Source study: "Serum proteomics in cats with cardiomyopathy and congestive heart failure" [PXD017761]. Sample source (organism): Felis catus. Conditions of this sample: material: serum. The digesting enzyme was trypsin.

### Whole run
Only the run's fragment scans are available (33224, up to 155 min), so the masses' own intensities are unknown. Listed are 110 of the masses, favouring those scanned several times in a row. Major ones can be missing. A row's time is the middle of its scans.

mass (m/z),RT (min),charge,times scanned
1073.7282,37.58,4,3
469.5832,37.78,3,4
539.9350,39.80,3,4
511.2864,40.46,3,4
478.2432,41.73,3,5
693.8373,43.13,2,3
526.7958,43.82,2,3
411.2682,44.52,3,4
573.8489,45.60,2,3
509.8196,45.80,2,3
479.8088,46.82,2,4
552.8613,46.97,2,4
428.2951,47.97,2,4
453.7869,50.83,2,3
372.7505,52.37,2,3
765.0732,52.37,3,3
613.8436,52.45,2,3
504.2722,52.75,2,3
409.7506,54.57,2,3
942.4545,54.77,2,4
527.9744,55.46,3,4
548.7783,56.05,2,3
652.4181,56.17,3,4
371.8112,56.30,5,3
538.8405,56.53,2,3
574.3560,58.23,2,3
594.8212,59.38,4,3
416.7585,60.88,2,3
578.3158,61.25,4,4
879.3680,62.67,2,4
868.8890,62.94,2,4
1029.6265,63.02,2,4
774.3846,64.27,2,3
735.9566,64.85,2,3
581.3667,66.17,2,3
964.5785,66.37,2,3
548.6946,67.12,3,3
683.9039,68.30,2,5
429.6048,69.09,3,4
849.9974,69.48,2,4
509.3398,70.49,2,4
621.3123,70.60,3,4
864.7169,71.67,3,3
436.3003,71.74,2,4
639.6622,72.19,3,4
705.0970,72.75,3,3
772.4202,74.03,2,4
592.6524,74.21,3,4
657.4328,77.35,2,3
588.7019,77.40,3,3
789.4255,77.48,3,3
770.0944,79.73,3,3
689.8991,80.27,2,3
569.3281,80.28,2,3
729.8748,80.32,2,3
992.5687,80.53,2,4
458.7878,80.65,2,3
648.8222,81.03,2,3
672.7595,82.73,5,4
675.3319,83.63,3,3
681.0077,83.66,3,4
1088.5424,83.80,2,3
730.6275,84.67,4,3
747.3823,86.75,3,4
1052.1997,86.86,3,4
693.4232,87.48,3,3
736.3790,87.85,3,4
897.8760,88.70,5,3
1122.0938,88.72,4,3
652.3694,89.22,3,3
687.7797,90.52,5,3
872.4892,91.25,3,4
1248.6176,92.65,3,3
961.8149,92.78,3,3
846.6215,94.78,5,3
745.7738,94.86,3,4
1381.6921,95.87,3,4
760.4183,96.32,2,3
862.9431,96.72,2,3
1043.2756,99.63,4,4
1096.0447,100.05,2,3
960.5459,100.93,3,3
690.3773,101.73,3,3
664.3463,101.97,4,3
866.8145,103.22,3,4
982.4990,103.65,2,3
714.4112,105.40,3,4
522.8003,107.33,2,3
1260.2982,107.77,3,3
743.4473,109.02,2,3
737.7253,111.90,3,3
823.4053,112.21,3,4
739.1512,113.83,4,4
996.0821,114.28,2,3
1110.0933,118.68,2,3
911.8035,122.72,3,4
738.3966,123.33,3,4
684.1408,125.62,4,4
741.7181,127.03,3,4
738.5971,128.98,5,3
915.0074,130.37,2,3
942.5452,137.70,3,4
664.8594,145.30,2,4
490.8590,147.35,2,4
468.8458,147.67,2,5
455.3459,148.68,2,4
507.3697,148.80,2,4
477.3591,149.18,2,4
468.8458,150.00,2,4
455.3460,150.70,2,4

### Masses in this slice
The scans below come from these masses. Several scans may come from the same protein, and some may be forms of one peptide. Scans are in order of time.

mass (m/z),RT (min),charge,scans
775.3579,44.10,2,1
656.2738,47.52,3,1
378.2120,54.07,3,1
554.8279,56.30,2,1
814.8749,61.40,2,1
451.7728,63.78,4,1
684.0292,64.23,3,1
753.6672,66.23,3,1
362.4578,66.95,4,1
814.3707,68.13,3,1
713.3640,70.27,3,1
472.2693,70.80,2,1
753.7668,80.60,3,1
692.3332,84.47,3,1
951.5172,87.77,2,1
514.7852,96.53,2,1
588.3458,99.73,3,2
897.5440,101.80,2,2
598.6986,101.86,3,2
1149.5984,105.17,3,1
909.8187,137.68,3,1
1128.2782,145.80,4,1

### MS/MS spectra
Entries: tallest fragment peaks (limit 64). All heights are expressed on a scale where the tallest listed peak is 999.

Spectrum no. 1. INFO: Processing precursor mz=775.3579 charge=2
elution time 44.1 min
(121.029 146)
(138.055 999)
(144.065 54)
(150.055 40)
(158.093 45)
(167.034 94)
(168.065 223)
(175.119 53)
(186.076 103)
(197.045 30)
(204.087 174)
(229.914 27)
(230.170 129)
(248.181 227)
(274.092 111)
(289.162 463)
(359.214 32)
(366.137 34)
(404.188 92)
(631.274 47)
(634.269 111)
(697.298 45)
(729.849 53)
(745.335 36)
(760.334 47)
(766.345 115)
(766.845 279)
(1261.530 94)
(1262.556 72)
Candidate: (+229.16)-EC(+57.02)DRPC(+57.02)VN(+0.98)GGR [0.99]
Protein: Attractin (ATRN, A0ABI7Y719)
Interpreted peaks:
158.093 y1-NH3
175.119 y1
230.170 tag ion
289.162 y3
359.214 b1
404.188 y4
631.274 b8++
634.269 b3
760.334 y7
766.345 precursor-H2O++
766.845 precursor-NH3++
1261.530 b8

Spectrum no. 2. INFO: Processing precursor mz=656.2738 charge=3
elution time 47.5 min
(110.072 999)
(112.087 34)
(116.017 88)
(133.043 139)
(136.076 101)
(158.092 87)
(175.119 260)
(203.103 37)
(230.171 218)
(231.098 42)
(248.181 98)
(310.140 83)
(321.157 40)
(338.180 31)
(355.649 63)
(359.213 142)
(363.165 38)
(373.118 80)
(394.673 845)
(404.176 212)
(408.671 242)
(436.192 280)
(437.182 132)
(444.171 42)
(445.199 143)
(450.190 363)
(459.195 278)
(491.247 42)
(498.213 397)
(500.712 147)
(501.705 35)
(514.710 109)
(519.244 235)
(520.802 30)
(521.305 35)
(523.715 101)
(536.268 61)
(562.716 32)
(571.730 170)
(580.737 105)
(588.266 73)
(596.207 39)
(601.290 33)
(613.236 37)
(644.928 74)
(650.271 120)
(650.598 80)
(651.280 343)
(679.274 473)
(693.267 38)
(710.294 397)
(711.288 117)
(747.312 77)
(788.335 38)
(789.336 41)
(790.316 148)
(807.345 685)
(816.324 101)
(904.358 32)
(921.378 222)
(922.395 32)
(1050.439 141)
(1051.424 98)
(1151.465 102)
Candidate: (+229.16)-EC(+57.02)C(+57.02)HTENPPDC(+57.02)YR [0.99]
Protein: Albumin domain-containing protein (AFM, A0ABI7XHI1)
Interpreted peaks:
110.072 imm H
112.087 imm R-NH3
133.043 imm C(cam)
136.076 imm Y
158.092 y1-NH3
175.119 y1
203.103 int TE-CO
230.171 tag ion
231.098 int TE
310.140 int PPD
321.157 y2-NH3
338.180 y2
355.649 y5++
359.213 b1
373.118 int PDC(+57.02)
404.176 y6++
408.671 b4++
450.190 b5-H2O++
459.195 b5++
491.247 a2
498.213 y3
514.710 b6-H2O++
519.244 b2
523.715 b6++
571.730 b7-H2O++
580.737 b7++
596.207 y4-NH3
613.236 y4
650.271 precursor-H2O+++
650.598 precursor-NH3+++
651.280 a3
679.274 b3
693.267 y5-NH3
710.294 y5
788.335 a4
789.336 y6-H2O
790.316 y6-NH3
807.345 y6
816.324 b4
904.358 y7-NH3
921.378 y7
1050.439 y8
1151.465 y9

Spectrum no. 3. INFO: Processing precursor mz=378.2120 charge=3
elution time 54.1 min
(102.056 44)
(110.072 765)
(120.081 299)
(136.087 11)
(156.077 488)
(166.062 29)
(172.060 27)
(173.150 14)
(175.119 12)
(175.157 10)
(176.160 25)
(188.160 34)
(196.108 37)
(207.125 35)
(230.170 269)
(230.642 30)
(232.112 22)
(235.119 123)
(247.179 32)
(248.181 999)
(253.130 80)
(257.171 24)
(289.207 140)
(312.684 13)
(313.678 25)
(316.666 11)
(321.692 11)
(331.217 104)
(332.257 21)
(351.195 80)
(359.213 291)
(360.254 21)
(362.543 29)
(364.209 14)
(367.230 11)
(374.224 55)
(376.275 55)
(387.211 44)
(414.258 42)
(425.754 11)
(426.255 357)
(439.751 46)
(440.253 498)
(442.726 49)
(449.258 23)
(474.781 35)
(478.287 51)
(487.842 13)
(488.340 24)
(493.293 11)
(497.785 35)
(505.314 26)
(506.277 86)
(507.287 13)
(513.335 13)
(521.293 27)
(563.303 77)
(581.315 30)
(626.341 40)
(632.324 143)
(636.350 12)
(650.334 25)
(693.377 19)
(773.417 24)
Candidate: none found

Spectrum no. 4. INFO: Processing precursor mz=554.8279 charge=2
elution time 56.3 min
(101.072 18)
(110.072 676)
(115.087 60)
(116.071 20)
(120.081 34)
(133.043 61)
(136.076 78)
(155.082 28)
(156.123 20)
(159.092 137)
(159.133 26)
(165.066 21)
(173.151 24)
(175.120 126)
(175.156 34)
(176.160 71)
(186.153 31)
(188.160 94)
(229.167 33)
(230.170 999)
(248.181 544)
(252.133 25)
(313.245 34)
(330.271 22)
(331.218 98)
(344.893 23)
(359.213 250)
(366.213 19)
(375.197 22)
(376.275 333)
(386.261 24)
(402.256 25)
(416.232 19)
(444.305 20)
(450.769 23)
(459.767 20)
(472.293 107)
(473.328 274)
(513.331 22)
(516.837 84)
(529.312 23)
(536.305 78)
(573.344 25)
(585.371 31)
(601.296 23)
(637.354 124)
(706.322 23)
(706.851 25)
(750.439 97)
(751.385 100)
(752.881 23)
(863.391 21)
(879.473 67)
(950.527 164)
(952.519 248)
Candidate: unidentified

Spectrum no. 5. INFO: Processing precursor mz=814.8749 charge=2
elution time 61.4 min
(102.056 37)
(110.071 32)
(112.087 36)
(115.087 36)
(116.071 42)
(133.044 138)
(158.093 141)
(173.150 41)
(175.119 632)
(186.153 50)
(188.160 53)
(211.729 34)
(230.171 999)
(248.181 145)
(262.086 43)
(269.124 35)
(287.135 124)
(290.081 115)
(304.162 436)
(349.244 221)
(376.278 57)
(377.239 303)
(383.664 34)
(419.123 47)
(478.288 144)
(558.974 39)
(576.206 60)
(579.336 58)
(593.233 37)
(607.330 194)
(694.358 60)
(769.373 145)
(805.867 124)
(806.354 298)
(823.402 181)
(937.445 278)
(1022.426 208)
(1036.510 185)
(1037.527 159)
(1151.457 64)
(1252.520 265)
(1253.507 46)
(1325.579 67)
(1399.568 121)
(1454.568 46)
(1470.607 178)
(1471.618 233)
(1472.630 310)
Candidate: (+229.16)-FTESENVC(+57.02)EER [0.99]
Protein: Albumin domain-containing protein (AFM, A0ABI7XHI1)
Interpreted peaks:
102.056 imm E
112.087 imm R-NH3
133.044 imm C(cam)
158.093 y1-NH3
175.119 y1
230.171 tag ion
262.086 int C(+57.02)E-CO
287.135 y2-NH3
290.081 int C(+57.02)E
304.162 y2
349.244 a1
377.239 b1
419.123 int C(+57.02)EE
478.288 b2
576.206 y4-NH3
579.336 a3
593.233 y4
607.330 b3
694.358 b4
805.867 precursor-H2O++
806.354 y6
823.402 b5
937.445 b6
1022.426 y8
1036.510 b7
1151.457 y9
1252.520 y10
1325.579 b9

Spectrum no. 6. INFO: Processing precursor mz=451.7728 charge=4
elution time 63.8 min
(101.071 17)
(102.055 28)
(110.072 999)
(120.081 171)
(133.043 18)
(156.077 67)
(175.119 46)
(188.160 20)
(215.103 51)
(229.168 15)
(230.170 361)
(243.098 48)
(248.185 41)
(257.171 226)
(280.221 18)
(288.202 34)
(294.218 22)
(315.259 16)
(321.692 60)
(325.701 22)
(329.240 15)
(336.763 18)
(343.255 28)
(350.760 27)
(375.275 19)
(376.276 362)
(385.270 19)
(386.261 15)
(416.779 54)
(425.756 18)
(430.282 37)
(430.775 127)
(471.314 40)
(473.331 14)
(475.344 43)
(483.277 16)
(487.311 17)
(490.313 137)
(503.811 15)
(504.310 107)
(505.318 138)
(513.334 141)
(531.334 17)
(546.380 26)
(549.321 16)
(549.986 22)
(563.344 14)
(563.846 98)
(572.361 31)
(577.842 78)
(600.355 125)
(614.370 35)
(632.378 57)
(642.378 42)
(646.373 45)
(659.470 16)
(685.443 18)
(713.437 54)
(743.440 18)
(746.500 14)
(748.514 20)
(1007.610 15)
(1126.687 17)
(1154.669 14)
Candidate: (+229.16)-K(+229.16)LC(+57.02)FFHHK(+229.16) [0.99]
Protein: Albumin domain-containing protein (AFM, A0ABI7XHI1)
Interpreted peaks:
110.072 imm H
120.081 imm F
133.043 imm C(cam)
230.170 tag ion
257.171 y2++
294.218 b1++
325.701 y3++
350.760 b2++
376.276 y1
430.775 b3++
504.310 b4++
513.334 y2
577.842 b5++
646.373 b6++
1007.610 b4
1126.687 a5
1154.669 b5

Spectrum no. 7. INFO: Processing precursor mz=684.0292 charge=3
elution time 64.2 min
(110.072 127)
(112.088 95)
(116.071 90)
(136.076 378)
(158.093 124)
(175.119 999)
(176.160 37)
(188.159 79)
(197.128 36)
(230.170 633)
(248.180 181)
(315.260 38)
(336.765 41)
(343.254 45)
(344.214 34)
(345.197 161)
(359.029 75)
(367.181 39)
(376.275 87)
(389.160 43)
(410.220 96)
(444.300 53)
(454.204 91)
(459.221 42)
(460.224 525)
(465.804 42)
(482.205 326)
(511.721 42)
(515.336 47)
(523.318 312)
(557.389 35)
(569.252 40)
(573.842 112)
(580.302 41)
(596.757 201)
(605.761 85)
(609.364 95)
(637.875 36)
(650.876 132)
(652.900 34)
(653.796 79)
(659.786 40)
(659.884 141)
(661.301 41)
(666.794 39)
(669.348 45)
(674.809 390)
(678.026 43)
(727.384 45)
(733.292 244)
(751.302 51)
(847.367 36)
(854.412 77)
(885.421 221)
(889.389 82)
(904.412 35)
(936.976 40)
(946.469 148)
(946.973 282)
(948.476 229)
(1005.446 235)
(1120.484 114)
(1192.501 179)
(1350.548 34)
Candidate: (+229.16)-LK(+229.16)TEDTATYYC(+57.02)AR [0.99]
Protein: IgH variable region (A0A291NH14)
Interpreted peaks:
112.088 imm R-NH3
136.076 imm Y
158.093 y1-NH3
175.119 y1
230.170 tag ion
315.260 a1
343.254 b1
389.160 y3-NH3
465.804 b4++
523.318 b5++
569.252 y4
573.842 b6++
609.364 b7++
650.876 b8-H2O++
659.884 b8++
678.026 precursor-H2O+++
854.412 y12++
1005.446 y8
1120.484 y9

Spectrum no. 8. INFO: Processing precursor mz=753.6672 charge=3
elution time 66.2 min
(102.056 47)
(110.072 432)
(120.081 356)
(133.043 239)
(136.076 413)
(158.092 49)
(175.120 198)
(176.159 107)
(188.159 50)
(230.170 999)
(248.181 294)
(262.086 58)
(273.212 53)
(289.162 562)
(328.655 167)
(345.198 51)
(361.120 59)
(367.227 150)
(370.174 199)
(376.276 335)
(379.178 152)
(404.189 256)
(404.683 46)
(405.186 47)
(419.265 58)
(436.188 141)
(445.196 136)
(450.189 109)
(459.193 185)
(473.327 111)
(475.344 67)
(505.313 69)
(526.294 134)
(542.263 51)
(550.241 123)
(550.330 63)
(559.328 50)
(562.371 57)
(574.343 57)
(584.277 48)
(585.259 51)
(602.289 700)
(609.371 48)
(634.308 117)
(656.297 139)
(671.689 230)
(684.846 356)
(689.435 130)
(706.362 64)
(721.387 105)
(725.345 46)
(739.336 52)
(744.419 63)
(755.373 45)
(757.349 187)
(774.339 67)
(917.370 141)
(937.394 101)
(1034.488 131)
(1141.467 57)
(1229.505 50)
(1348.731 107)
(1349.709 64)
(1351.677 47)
Candidate: (+229.16)-HC(+57.02)ETC(+57.02)ISGFYGDPTN(+0.98)GGR via the M+1 peak [0.35]; anything else [0.65]
Protein: Attractin (ATRN, A0ABI7Y719), if the peptide is right
Interpreted peaks:
102.056 imm E
110.072 imm H
120.081 imm F
133.043 imm C(cam)
136.076 imm Y
158.092 y1-NH3
175.120 y1
230.170 tag ion
262.086 int TC(+57.02)
289.162 y3
328.655 b3++
367.227 b1
370.174 b4-H2O++
379.178 b4++
404.189 y4
450.189 b5-H2O++
459.193 b5++
550.241 b7-H2O++
584.277 y6-H2O
585.259 y6-NH3
602.289 y6
656.297 b3
739.336 b4-H2O
757.349 b4
774.339 y8
917.370 b5
937.394 y9

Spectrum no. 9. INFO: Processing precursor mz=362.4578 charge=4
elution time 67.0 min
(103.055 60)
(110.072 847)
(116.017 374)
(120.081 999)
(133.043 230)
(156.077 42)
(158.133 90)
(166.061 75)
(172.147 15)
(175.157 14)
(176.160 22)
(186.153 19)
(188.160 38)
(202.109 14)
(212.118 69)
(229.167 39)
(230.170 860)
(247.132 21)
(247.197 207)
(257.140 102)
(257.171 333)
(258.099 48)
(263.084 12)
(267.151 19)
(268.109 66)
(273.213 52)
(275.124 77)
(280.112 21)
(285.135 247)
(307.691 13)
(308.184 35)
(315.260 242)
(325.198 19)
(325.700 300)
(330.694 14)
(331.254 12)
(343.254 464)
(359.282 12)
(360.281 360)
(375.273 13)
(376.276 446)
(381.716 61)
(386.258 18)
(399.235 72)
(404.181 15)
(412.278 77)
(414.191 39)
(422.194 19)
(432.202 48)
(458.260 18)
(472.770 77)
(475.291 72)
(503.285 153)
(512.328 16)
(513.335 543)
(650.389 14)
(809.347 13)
Relative to scan 6, the neutral mass is about 357.26 Da lighter. The peaks in common include scan 6's y1, y2, y2++ and y3++.
Candidate: (+229.16)-LC(+57.02)FFHHK(+229.16) [0.99]
Protein: Albumin domain-containing protein (AFM, A0ABI7XHI1)
Interpreted peaks:
110.072 imm H
120.081 imm F
133.043 imm C(cam)
230.170 tag ion
247.132 int HH-CO
257.140 int FH-CO
257.171 y2++
275.124 int HH
285.135 int FH
315.260 a1
325.700 y3++
343.254 b1
376.276 y1
399.235 y4++
422.194 int FHH
432.202 int FFH
472.770 y5++
475.291 a2
503.285 b2
513.335 y2
650.389 y3

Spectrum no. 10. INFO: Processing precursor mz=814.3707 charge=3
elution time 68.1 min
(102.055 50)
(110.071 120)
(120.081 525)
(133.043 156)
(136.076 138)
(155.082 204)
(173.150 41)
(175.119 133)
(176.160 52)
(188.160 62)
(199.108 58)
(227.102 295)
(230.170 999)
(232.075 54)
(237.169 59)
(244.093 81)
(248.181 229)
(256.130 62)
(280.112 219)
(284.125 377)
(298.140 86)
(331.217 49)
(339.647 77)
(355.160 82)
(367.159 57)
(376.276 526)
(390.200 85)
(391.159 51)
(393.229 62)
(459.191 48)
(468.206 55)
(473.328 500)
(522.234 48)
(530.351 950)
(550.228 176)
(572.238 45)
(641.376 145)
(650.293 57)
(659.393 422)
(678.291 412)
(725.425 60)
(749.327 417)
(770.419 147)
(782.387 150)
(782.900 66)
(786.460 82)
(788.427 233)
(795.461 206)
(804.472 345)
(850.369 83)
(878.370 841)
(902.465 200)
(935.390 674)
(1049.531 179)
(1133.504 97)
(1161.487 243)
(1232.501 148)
Candidate: (+229.16)-C(+57.02)C(+57.02)QAEGPEAC(+57.02)FNEEGPK(+229.16) [0.99]
Protein: Albumin domain-containing protein (AFM, A0ABI7XHI1)
Interpreted peaks:
102.055 imm E
120.081 imm F
133.043 imm C(cam)
155.082 int GP
199.108 int PE-CO
227.102 int PE
230.170 tag ion
232.075 int AC(+57.02)
237.169 y2++
244.093 int NE
284.125 int EGP
298.140 int PEA
355.160 int AEGP
376.276 y1
390.200 b1
391.159 int FNE
473.328 y2
522.234 a2
530.351 y3
550.228 b2
641.376 y4-H2O
650.293 a3
659.393 y4
678.291 b3
749.327 b4
770.419 y5-H2O
788.427 y5
850.369 a5
878.370 b5
935.390 b6
1161.487 b8

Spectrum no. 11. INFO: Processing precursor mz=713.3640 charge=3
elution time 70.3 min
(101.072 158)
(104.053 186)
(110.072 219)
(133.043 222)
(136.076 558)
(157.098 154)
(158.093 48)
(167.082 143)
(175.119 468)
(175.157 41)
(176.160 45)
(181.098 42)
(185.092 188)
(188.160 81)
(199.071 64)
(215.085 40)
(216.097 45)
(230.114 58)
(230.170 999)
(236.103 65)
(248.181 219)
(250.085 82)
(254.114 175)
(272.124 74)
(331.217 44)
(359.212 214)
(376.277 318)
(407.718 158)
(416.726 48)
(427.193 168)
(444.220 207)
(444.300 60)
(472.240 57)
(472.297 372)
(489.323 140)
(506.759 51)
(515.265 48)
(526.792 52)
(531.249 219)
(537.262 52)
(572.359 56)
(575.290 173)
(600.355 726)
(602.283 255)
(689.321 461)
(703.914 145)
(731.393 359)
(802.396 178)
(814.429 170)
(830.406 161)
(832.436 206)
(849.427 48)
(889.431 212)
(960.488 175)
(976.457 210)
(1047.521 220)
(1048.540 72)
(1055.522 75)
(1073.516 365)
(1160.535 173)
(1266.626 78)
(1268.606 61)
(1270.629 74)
Candidate: (+229.16)-EIQMTQSP(+15.99)SSLSASPGDR via the M+2 peak [0.90]
Protein: Ig-like domain-containing protein (A0ABI7VYA7)
Interpreted peaks:
101.072 imm Q
104.053 imm M
157.098 int SP-CO
158.093 y1-NH3
167.082 int SP-H2O
175.119 y1
185.092 int SP
216.097 int QS
230.114 int TQ
230.170 tag ion
331.217 a1
359.212 b1
427.193 y4-NH3
444.220 y4
444.300 a2
472.297 b2
531.249 y5
572.359 a3
600.355 b3
602.283 y6
689.321 y7
731.393 b4
802.396 y8
814.429 b5-H2O
832.436 b5
889.431 y9
960.488 b6
976.457 y10
1047.521 b7

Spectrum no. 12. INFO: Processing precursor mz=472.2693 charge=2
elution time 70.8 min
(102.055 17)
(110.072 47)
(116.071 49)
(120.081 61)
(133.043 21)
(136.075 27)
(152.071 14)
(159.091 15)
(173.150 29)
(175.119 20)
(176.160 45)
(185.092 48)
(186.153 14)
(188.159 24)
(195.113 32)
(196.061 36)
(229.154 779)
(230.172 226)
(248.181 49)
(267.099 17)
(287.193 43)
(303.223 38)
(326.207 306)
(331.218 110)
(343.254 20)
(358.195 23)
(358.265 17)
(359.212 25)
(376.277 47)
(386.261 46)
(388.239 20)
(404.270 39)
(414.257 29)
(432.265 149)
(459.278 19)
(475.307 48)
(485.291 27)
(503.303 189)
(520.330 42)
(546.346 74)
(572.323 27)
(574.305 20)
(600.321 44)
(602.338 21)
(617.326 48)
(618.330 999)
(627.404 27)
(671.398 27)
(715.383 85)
Candidate: (+229.16)-TTADPPL [0.95]
Protein: Sushi domain-containing protein (A0ABI7W889)
Interpreted peaks:
195.113 int PP
229.154 y2
230.172 tag ion
303.223 a1
326.207 y3
331.218 b1
404.270 a2
414.257 b2-H2O
432.265 b2
475.307 a3
485.291 b3-H2O
503.303 b3
600.321 b4-H2O
618.330 b4
715.383 b5

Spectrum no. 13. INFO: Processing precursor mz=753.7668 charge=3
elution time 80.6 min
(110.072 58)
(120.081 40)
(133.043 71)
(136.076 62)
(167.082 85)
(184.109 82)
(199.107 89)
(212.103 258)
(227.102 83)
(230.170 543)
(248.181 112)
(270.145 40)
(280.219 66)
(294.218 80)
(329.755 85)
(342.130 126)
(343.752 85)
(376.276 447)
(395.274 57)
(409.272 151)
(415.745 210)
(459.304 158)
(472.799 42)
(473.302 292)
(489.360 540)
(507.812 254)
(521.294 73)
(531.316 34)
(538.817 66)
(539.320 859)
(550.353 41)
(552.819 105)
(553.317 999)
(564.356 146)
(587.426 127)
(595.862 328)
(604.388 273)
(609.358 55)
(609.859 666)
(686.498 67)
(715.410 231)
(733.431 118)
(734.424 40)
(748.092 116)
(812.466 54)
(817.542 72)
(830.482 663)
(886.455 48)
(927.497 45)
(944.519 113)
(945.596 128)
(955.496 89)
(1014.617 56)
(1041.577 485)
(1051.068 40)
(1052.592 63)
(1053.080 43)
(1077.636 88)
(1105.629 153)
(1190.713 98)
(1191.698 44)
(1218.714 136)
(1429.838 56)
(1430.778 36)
Candidate: (+229.16)-K(+229.16)VMQC(+57.02)LPNPEDLK(+229.16) [0.99]
Protein: Sushi domain-containing protein (A0ABI7W889)
Interpreted peaks:
133.043 imm C(cam)
184.109 int PN-CO
199.107 int PE-CO
212.103 int PN
227.102 int PE
230.170 tag ion
294.218 b1++
342.130 int PED
343.752 b2++
376.276 y1
409.272 b3++
415.745 y5++
473.302 b4++
489.360 y2
521.294 y7++
553.317 b5++
587.426 b1
604.388 y3
609.859 b6++
686.498 b2
715.410 b8++
733.431 y4
748.092 precursor-NH3+++
812.466 y5-H2O
817.542 b3
830.482 y5
927.497 y6-NH3
944.519 y6
945.596 b4
1041.577 y7
1077.636 a5
1105.629 b5
1190.713 a6
1218.714 b6

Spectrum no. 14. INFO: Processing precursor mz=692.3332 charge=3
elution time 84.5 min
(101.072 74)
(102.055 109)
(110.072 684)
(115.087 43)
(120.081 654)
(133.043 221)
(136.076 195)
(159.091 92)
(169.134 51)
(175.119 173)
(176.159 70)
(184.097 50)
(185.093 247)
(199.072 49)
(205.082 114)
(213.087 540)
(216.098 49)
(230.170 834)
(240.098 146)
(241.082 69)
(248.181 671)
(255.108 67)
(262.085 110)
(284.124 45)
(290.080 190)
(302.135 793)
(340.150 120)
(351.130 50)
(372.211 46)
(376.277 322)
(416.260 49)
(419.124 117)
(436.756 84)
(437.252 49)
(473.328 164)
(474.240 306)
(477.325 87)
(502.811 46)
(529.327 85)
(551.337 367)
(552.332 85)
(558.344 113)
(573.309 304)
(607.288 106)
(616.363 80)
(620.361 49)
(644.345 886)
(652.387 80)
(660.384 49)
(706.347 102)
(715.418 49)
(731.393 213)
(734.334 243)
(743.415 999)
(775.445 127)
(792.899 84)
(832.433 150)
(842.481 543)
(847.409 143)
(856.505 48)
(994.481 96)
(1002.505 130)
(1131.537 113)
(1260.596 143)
Candidate: (+229.16)-EDVAVVC(+57.02)EEQQSGLPDA [0.99]
Protein: SRCR domain-containing protein (PRSS12, A0ABI7X105)
Interpreted peaks:
101.072 imm Q
102.055 imm E
133.043 imm C(cam)
205.082 y2
230.170 tag ion
284.124 y3-H2O
302.135 y3
419.124 int C(+57.02)EE
474.240 b2
573.309 b3
644.345 b4
715.418 a5
743.415 b5
842.481 b6
1002.505 b7
1260.596 b9

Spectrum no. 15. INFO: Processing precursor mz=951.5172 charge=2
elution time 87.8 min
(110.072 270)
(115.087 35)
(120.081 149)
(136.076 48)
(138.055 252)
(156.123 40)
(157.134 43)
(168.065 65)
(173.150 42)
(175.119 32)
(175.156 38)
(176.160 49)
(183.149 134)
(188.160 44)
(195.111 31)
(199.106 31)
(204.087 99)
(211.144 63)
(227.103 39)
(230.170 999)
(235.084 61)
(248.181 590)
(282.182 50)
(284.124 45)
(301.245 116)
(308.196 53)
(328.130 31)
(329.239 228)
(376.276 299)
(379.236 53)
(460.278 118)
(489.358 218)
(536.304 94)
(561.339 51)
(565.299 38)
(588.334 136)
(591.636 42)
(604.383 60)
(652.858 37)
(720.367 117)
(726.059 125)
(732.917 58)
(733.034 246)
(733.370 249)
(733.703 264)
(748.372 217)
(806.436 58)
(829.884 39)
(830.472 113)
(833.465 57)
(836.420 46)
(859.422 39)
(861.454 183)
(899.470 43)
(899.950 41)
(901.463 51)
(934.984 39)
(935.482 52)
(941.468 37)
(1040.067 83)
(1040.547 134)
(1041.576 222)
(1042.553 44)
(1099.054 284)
Against scan 13, the neutral mass is about 357.26 Da lighter. The peaks in common include that scan's y1, y2, y3, y5 and y7. Shifted by that mass: that scan's b2 to 329.239 (b1 here), b3 to 460.278 (b2 here), b4 to 588.334 (b3 here), b5 to 748.372 (b4 here), b6 to 861.454 (b5 here).
Candidate: (+229.16)-VMQC(+57.02)LPNPEDLK(+229.16) [0.99]
Protein: Sushi domain-containing protein (A0ABI7W889)
Interpreted peaks:
230.170 tag ion
301.245 a1
329.239 b1
376.276 y1
460.278 b2
489.358 y2
588.334 b3
604.383 y3
720.367 a4
748.372 b4
830.472 y5
861.454 b5
941.468 b6-NH3
1041.576 y7

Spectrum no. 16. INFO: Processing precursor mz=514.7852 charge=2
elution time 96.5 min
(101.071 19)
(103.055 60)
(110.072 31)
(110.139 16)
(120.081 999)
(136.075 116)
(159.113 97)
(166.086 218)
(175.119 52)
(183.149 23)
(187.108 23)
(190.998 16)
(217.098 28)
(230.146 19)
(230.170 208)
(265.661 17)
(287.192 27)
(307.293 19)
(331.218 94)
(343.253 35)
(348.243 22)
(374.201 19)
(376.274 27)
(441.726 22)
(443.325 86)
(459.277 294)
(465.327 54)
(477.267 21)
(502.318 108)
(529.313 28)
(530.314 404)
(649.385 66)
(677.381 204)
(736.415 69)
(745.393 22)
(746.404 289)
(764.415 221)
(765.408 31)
Candidate: (+229.16)-TQAFSVF [0.98]
Protein: Sushi domain-containing protein (A0ABI7W889)
Interpreted peaks:
101.071 imm Q
120.081 imm F
159.113 int SV-CO
166.086 y1
187.108 int SV
230.170 tag ion
331.218 b1
459.277 b2
502.318 a3
530.314 b3
649.385 a4
677.381 b4
736.415 a5
746.404 b5-H2O
764.415 b5

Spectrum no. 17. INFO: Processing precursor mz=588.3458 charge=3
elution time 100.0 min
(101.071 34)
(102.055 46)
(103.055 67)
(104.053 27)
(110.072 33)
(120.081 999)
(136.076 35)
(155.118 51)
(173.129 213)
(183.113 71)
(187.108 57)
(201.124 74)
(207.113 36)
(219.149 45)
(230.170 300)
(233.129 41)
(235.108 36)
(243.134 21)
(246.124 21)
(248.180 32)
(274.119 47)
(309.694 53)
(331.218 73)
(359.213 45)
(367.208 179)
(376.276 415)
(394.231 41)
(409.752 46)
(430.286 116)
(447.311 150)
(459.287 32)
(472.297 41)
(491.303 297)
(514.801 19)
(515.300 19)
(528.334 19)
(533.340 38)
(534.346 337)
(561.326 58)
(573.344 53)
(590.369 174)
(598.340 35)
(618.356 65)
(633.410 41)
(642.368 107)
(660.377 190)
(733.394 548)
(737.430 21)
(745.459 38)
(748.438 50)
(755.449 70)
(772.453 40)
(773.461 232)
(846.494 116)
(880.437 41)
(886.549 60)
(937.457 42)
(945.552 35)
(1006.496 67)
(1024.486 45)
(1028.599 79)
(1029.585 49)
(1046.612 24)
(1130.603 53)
Candidate: (+229.16)-ELTSLLEDVSAK(+229.16) [0.99]
Protein: Albumin domain-containing protein (AFM, A0ABI7XHI1)
Interpreted peaks:
102.055 imm E
230.170 tag ion
331.218 a1
359.213 b1
376.276 y1
430.286 y2-NH3
447.311 y2
472.297 b2
534.346 y3
573.344 b3
633.410 y4
642.368 b4-H2O
660.377 b4
748.438 y5
755.449 b5-H2O
773.461 b5
886.549 b6
1130.603 b8

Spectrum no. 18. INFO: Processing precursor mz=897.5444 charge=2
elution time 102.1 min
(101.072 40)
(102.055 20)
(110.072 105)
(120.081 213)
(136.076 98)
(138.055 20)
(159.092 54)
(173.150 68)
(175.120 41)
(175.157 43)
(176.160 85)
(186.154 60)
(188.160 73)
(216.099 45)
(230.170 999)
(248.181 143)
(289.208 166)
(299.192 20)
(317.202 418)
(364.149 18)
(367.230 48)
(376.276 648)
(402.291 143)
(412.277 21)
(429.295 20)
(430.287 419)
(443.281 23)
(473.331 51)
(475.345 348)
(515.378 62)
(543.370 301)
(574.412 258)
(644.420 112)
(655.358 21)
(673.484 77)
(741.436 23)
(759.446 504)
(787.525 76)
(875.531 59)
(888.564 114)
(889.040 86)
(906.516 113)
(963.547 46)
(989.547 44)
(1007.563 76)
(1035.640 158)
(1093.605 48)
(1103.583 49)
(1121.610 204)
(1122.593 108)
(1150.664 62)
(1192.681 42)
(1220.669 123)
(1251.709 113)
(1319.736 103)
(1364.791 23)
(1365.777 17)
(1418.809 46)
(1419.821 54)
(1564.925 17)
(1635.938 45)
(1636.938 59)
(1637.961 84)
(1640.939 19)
Candidate: (+229.16)-SLLTDFTNVVVK(+229.16) [0.99]
Protein: Albumin domain-containing protein (AFM, A0ABI7XHI1)
Interpreted peaks:
120.081 imm F
216.099 int TN
230.170 tag ion
289.208 a1
317.202 b1
364.149 int TDF
376.276 y1
402.291 a2
412.277 b2-H2O
430.287 b2
475.345 y2
515.378 a3
543.370 b3
574.412 y3
644.420 b4
673.484 y4
741.436 b5-H2O
759.446 b5
787.525 y5
888.564 y6
889.040 precursor-NH3++
906.516 b6
989.547 b7-H2O
1007.563 b7
1035.640 y7
1093.605 a8
1103.583 b8-H2O
1121.610 b8
1150.664 y8
1192.681 a9
1220.669 b9
1251.709 y9
1319.736 b10
1364.791 y10
1418.809 b11
1419.821 b11 iso1

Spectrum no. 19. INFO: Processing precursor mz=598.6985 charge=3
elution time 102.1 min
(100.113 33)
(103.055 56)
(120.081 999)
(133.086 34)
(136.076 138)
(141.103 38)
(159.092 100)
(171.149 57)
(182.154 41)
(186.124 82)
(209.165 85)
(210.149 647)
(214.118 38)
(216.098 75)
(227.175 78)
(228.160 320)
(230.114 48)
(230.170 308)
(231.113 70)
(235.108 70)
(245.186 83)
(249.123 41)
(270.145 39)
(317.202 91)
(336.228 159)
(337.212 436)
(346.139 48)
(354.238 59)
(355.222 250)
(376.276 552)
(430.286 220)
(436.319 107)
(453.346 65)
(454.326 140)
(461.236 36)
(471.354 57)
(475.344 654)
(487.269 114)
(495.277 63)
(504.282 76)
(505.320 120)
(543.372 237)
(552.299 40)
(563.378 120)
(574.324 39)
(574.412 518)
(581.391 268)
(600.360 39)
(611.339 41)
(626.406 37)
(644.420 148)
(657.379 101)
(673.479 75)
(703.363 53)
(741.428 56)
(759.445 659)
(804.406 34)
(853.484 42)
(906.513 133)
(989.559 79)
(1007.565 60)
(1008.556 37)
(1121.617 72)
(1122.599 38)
The same neutral mass as scan 18, at another charge and at about the same time. Shared peaks include that scan's b4, b5, b6, b7, y1, y2, y3 and y4.
Candidate: (+229.16)-SLLTDFTNVVVK(+229.16) [0.99]
Protein: Albumin domain-containing protein (AFM, A0ABI7XHI1)
Interpreted peaks:
120.081 imm F
186.124 int NV-CO
214.118 int NV
216.098 int TN
227.175 int LL
230.170 tag ion
231.113 int FT-H2O
249.123 int FT
317.202 b1
376.276 y1
430.286 b2
475.344 y2
543.372 b3
574.412 y3
626.406 b4-H2O
644.420 b4
673.479 y4
741.428 b5-H2O
759.445 b5
906.513 b6
989.559 b7-H2O
1007.565 b7

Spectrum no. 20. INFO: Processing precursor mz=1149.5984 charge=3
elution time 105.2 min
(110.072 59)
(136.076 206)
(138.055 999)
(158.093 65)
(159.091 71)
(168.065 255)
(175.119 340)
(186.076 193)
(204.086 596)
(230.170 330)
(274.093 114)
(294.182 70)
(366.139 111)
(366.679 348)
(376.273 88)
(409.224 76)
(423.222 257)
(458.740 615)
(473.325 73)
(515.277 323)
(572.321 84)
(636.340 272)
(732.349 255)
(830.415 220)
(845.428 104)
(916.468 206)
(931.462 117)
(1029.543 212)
Candidate: (+229.16)-YSHDIALLELDEPLTLNSYVTPIC(+57.02)VADR [0.90]
Protein: Coagulation factor IX (F9, Q6SA95)
Interpreted peaks:
110.072 imm H
136.076 imm Y
158.093 y1-NH3
175.119 y1
230.170 tag ion
366.679 b4++
423.222 b5++
458.740 b6++
515.277 b7++
636.340 b9++
732.349 b4
830.415 y7
845.428 b5
916.468 b6
931.462 y8
1029.543 b7

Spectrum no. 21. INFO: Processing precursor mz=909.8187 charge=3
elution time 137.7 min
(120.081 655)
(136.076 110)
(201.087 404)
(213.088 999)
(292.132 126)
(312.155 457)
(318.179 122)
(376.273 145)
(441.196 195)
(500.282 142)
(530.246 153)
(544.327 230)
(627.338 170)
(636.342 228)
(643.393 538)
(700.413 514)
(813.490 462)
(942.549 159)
Candidate: (+229.16)-NSLVGIEGANSIFSGFLLFPDVEA via the M+2 peak [0.90]
Protein: Adiponectin A (ADIA, A0A3B0IPC1)
Interpreted peaks:
120.081 imm F
201.087 y2-H2O
213.088 int PD
312.155 int PDV
318.179 int GFL
441.196 int PDVE
530.246 y5
544.327 b3
643.393 b4
700.413 b5
813.490 b6
942.549 b7

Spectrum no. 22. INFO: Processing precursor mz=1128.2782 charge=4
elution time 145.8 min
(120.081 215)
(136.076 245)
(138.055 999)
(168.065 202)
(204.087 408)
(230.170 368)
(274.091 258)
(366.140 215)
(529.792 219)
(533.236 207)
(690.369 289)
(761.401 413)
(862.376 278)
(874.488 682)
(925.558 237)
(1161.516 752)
Candidate: (+229.16)-EMVTALTTC(+57.02)C(+57.02)TLSEEFAC(+57.02)VDNLMDLVLGELC(+57.02)GINENR via the M+3 peak [0.45]; (+229.16)-EMVTALTTC(+57.02)C(+57.02)TLSEEFAC(+57.02)VDN(+0.98)LMDLVLGELC(+57.02)GINENR via the M+2 peak [0.15]; anything else [0.40]
A deamidated peptide is hard to tell from a heavier isotope of the unmodified one.
Protein: Albumin domain-containing protein (AFM, A0ABI7XHI1), if the peptide is right
Interpreted peaks (top candidate):
120.081 imm F
230.170 tag ion
690.369 b4
761.401 b5
862.376 y7
874.488 b6
1161.516 y10

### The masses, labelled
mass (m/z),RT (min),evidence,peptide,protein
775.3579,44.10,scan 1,(+229.16)-EC(+57.02)DRPC(+57.02)VN(+0.98)GGR,ATRN
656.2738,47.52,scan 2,(+229.16)-EC(+57.02)C(+57.02)HTENPPDC(+57.02)YR,AFM
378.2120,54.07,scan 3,no label,-
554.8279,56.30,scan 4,no label,-
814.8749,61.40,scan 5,(+229.16)-FTESENVC(+57.02)EER,AFM
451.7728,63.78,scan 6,(+229.16)-K(+229.16)LC(+57.02)FFHHK(+229.16),AFM
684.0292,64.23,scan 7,(+229.16)-LK(+229.16)TEDTATYYC(+57.02)AR,IgH variable region (A0A291NH14)
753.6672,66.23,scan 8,(+229.16)-HC(+57.02)ETC(+57.02)ISGFYGDPTN(+0.98)GGR via the M+1 peak (only a guess),"ATRN, if the peptide is right"
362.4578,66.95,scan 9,(+229.16)-LC(+57.02)FFHHK(+229.16),AFM
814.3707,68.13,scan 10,(+229.16)-C(+57.02)C(+57.02)QAEGPEAC(+57.02)FNEEGPK(+229.16),AFM
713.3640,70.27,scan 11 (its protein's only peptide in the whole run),(+229.16)-EIQMTQSP(+15.99)SSLSASPGDR via the M+2 peak,Ig-like domain-containing protein (A0ABI7VYA7) (rests on one peptide)
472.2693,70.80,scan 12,(+229.16)-TTADPPL,Sushi domain-containing protein (A0ABI7W889)
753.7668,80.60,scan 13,(+229.16)-K(+229.16)VMQC(+57.02)LPNPEDLK(+229.16),Sushi domain-containing protein (A0ABI7W889)
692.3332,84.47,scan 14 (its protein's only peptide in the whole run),(+229.16)-EDVAVVC(+57.02)EEQQSGLPDA,PRSS12 (rests on one peptide)
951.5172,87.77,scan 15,(+229.16)-VMQC(+57.02)LPNPEDLK(+229.16),Sushi domain-containing protein (A0ABI7W889)
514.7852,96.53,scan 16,(+229.16)-TQAFSVF,Sushi domain-containing protein (A0ABI7W889)
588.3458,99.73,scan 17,(+229.16)-ELTSLLEDVSAK(+229.16),AFM
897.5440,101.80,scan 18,(+229.16)-SLLTDFTNVVVK(+229.16),AFM
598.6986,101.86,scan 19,(+229.16)-SLLTDFTNVVVK(+229.16),AFM
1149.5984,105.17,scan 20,(+229.16)-YSHDIALLELDEPLTLNSYVTPIC(+57.02)VADR,F9
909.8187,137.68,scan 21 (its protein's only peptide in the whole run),(+229.16)-NSLVGIEGANSIFSGFLLFPDVEA via the M+2 peak,ADIA (rests on one peptide)
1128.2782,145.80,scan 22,(+229.16)-EMVTALTTC(+57.02)C(+57.02)TLSEEFAC(+57.02)VDNLMDLVLGELC(+57.02)GINENR via the M+3 peak (only a guess),"AFM, if the peptide is right"

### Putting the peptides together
- Scans 2, 5, 6, 9, 10, 17, 18 and 19: 7 peptides of Albumin domain-containing protein (AFM, A0ABI7XHI1). These scans cover residues 122-129, 254-265, 333-343, 383-395 and 568-596 of its 601 residues. Scan 22 may belong here too.
- Scans 12, 13, 15 and 16: 4 peptides of Sushi domain-containing protein (A0ABI7W889). These scans cover residues 44-50, 159-171 and 196-202 of its 202 residues.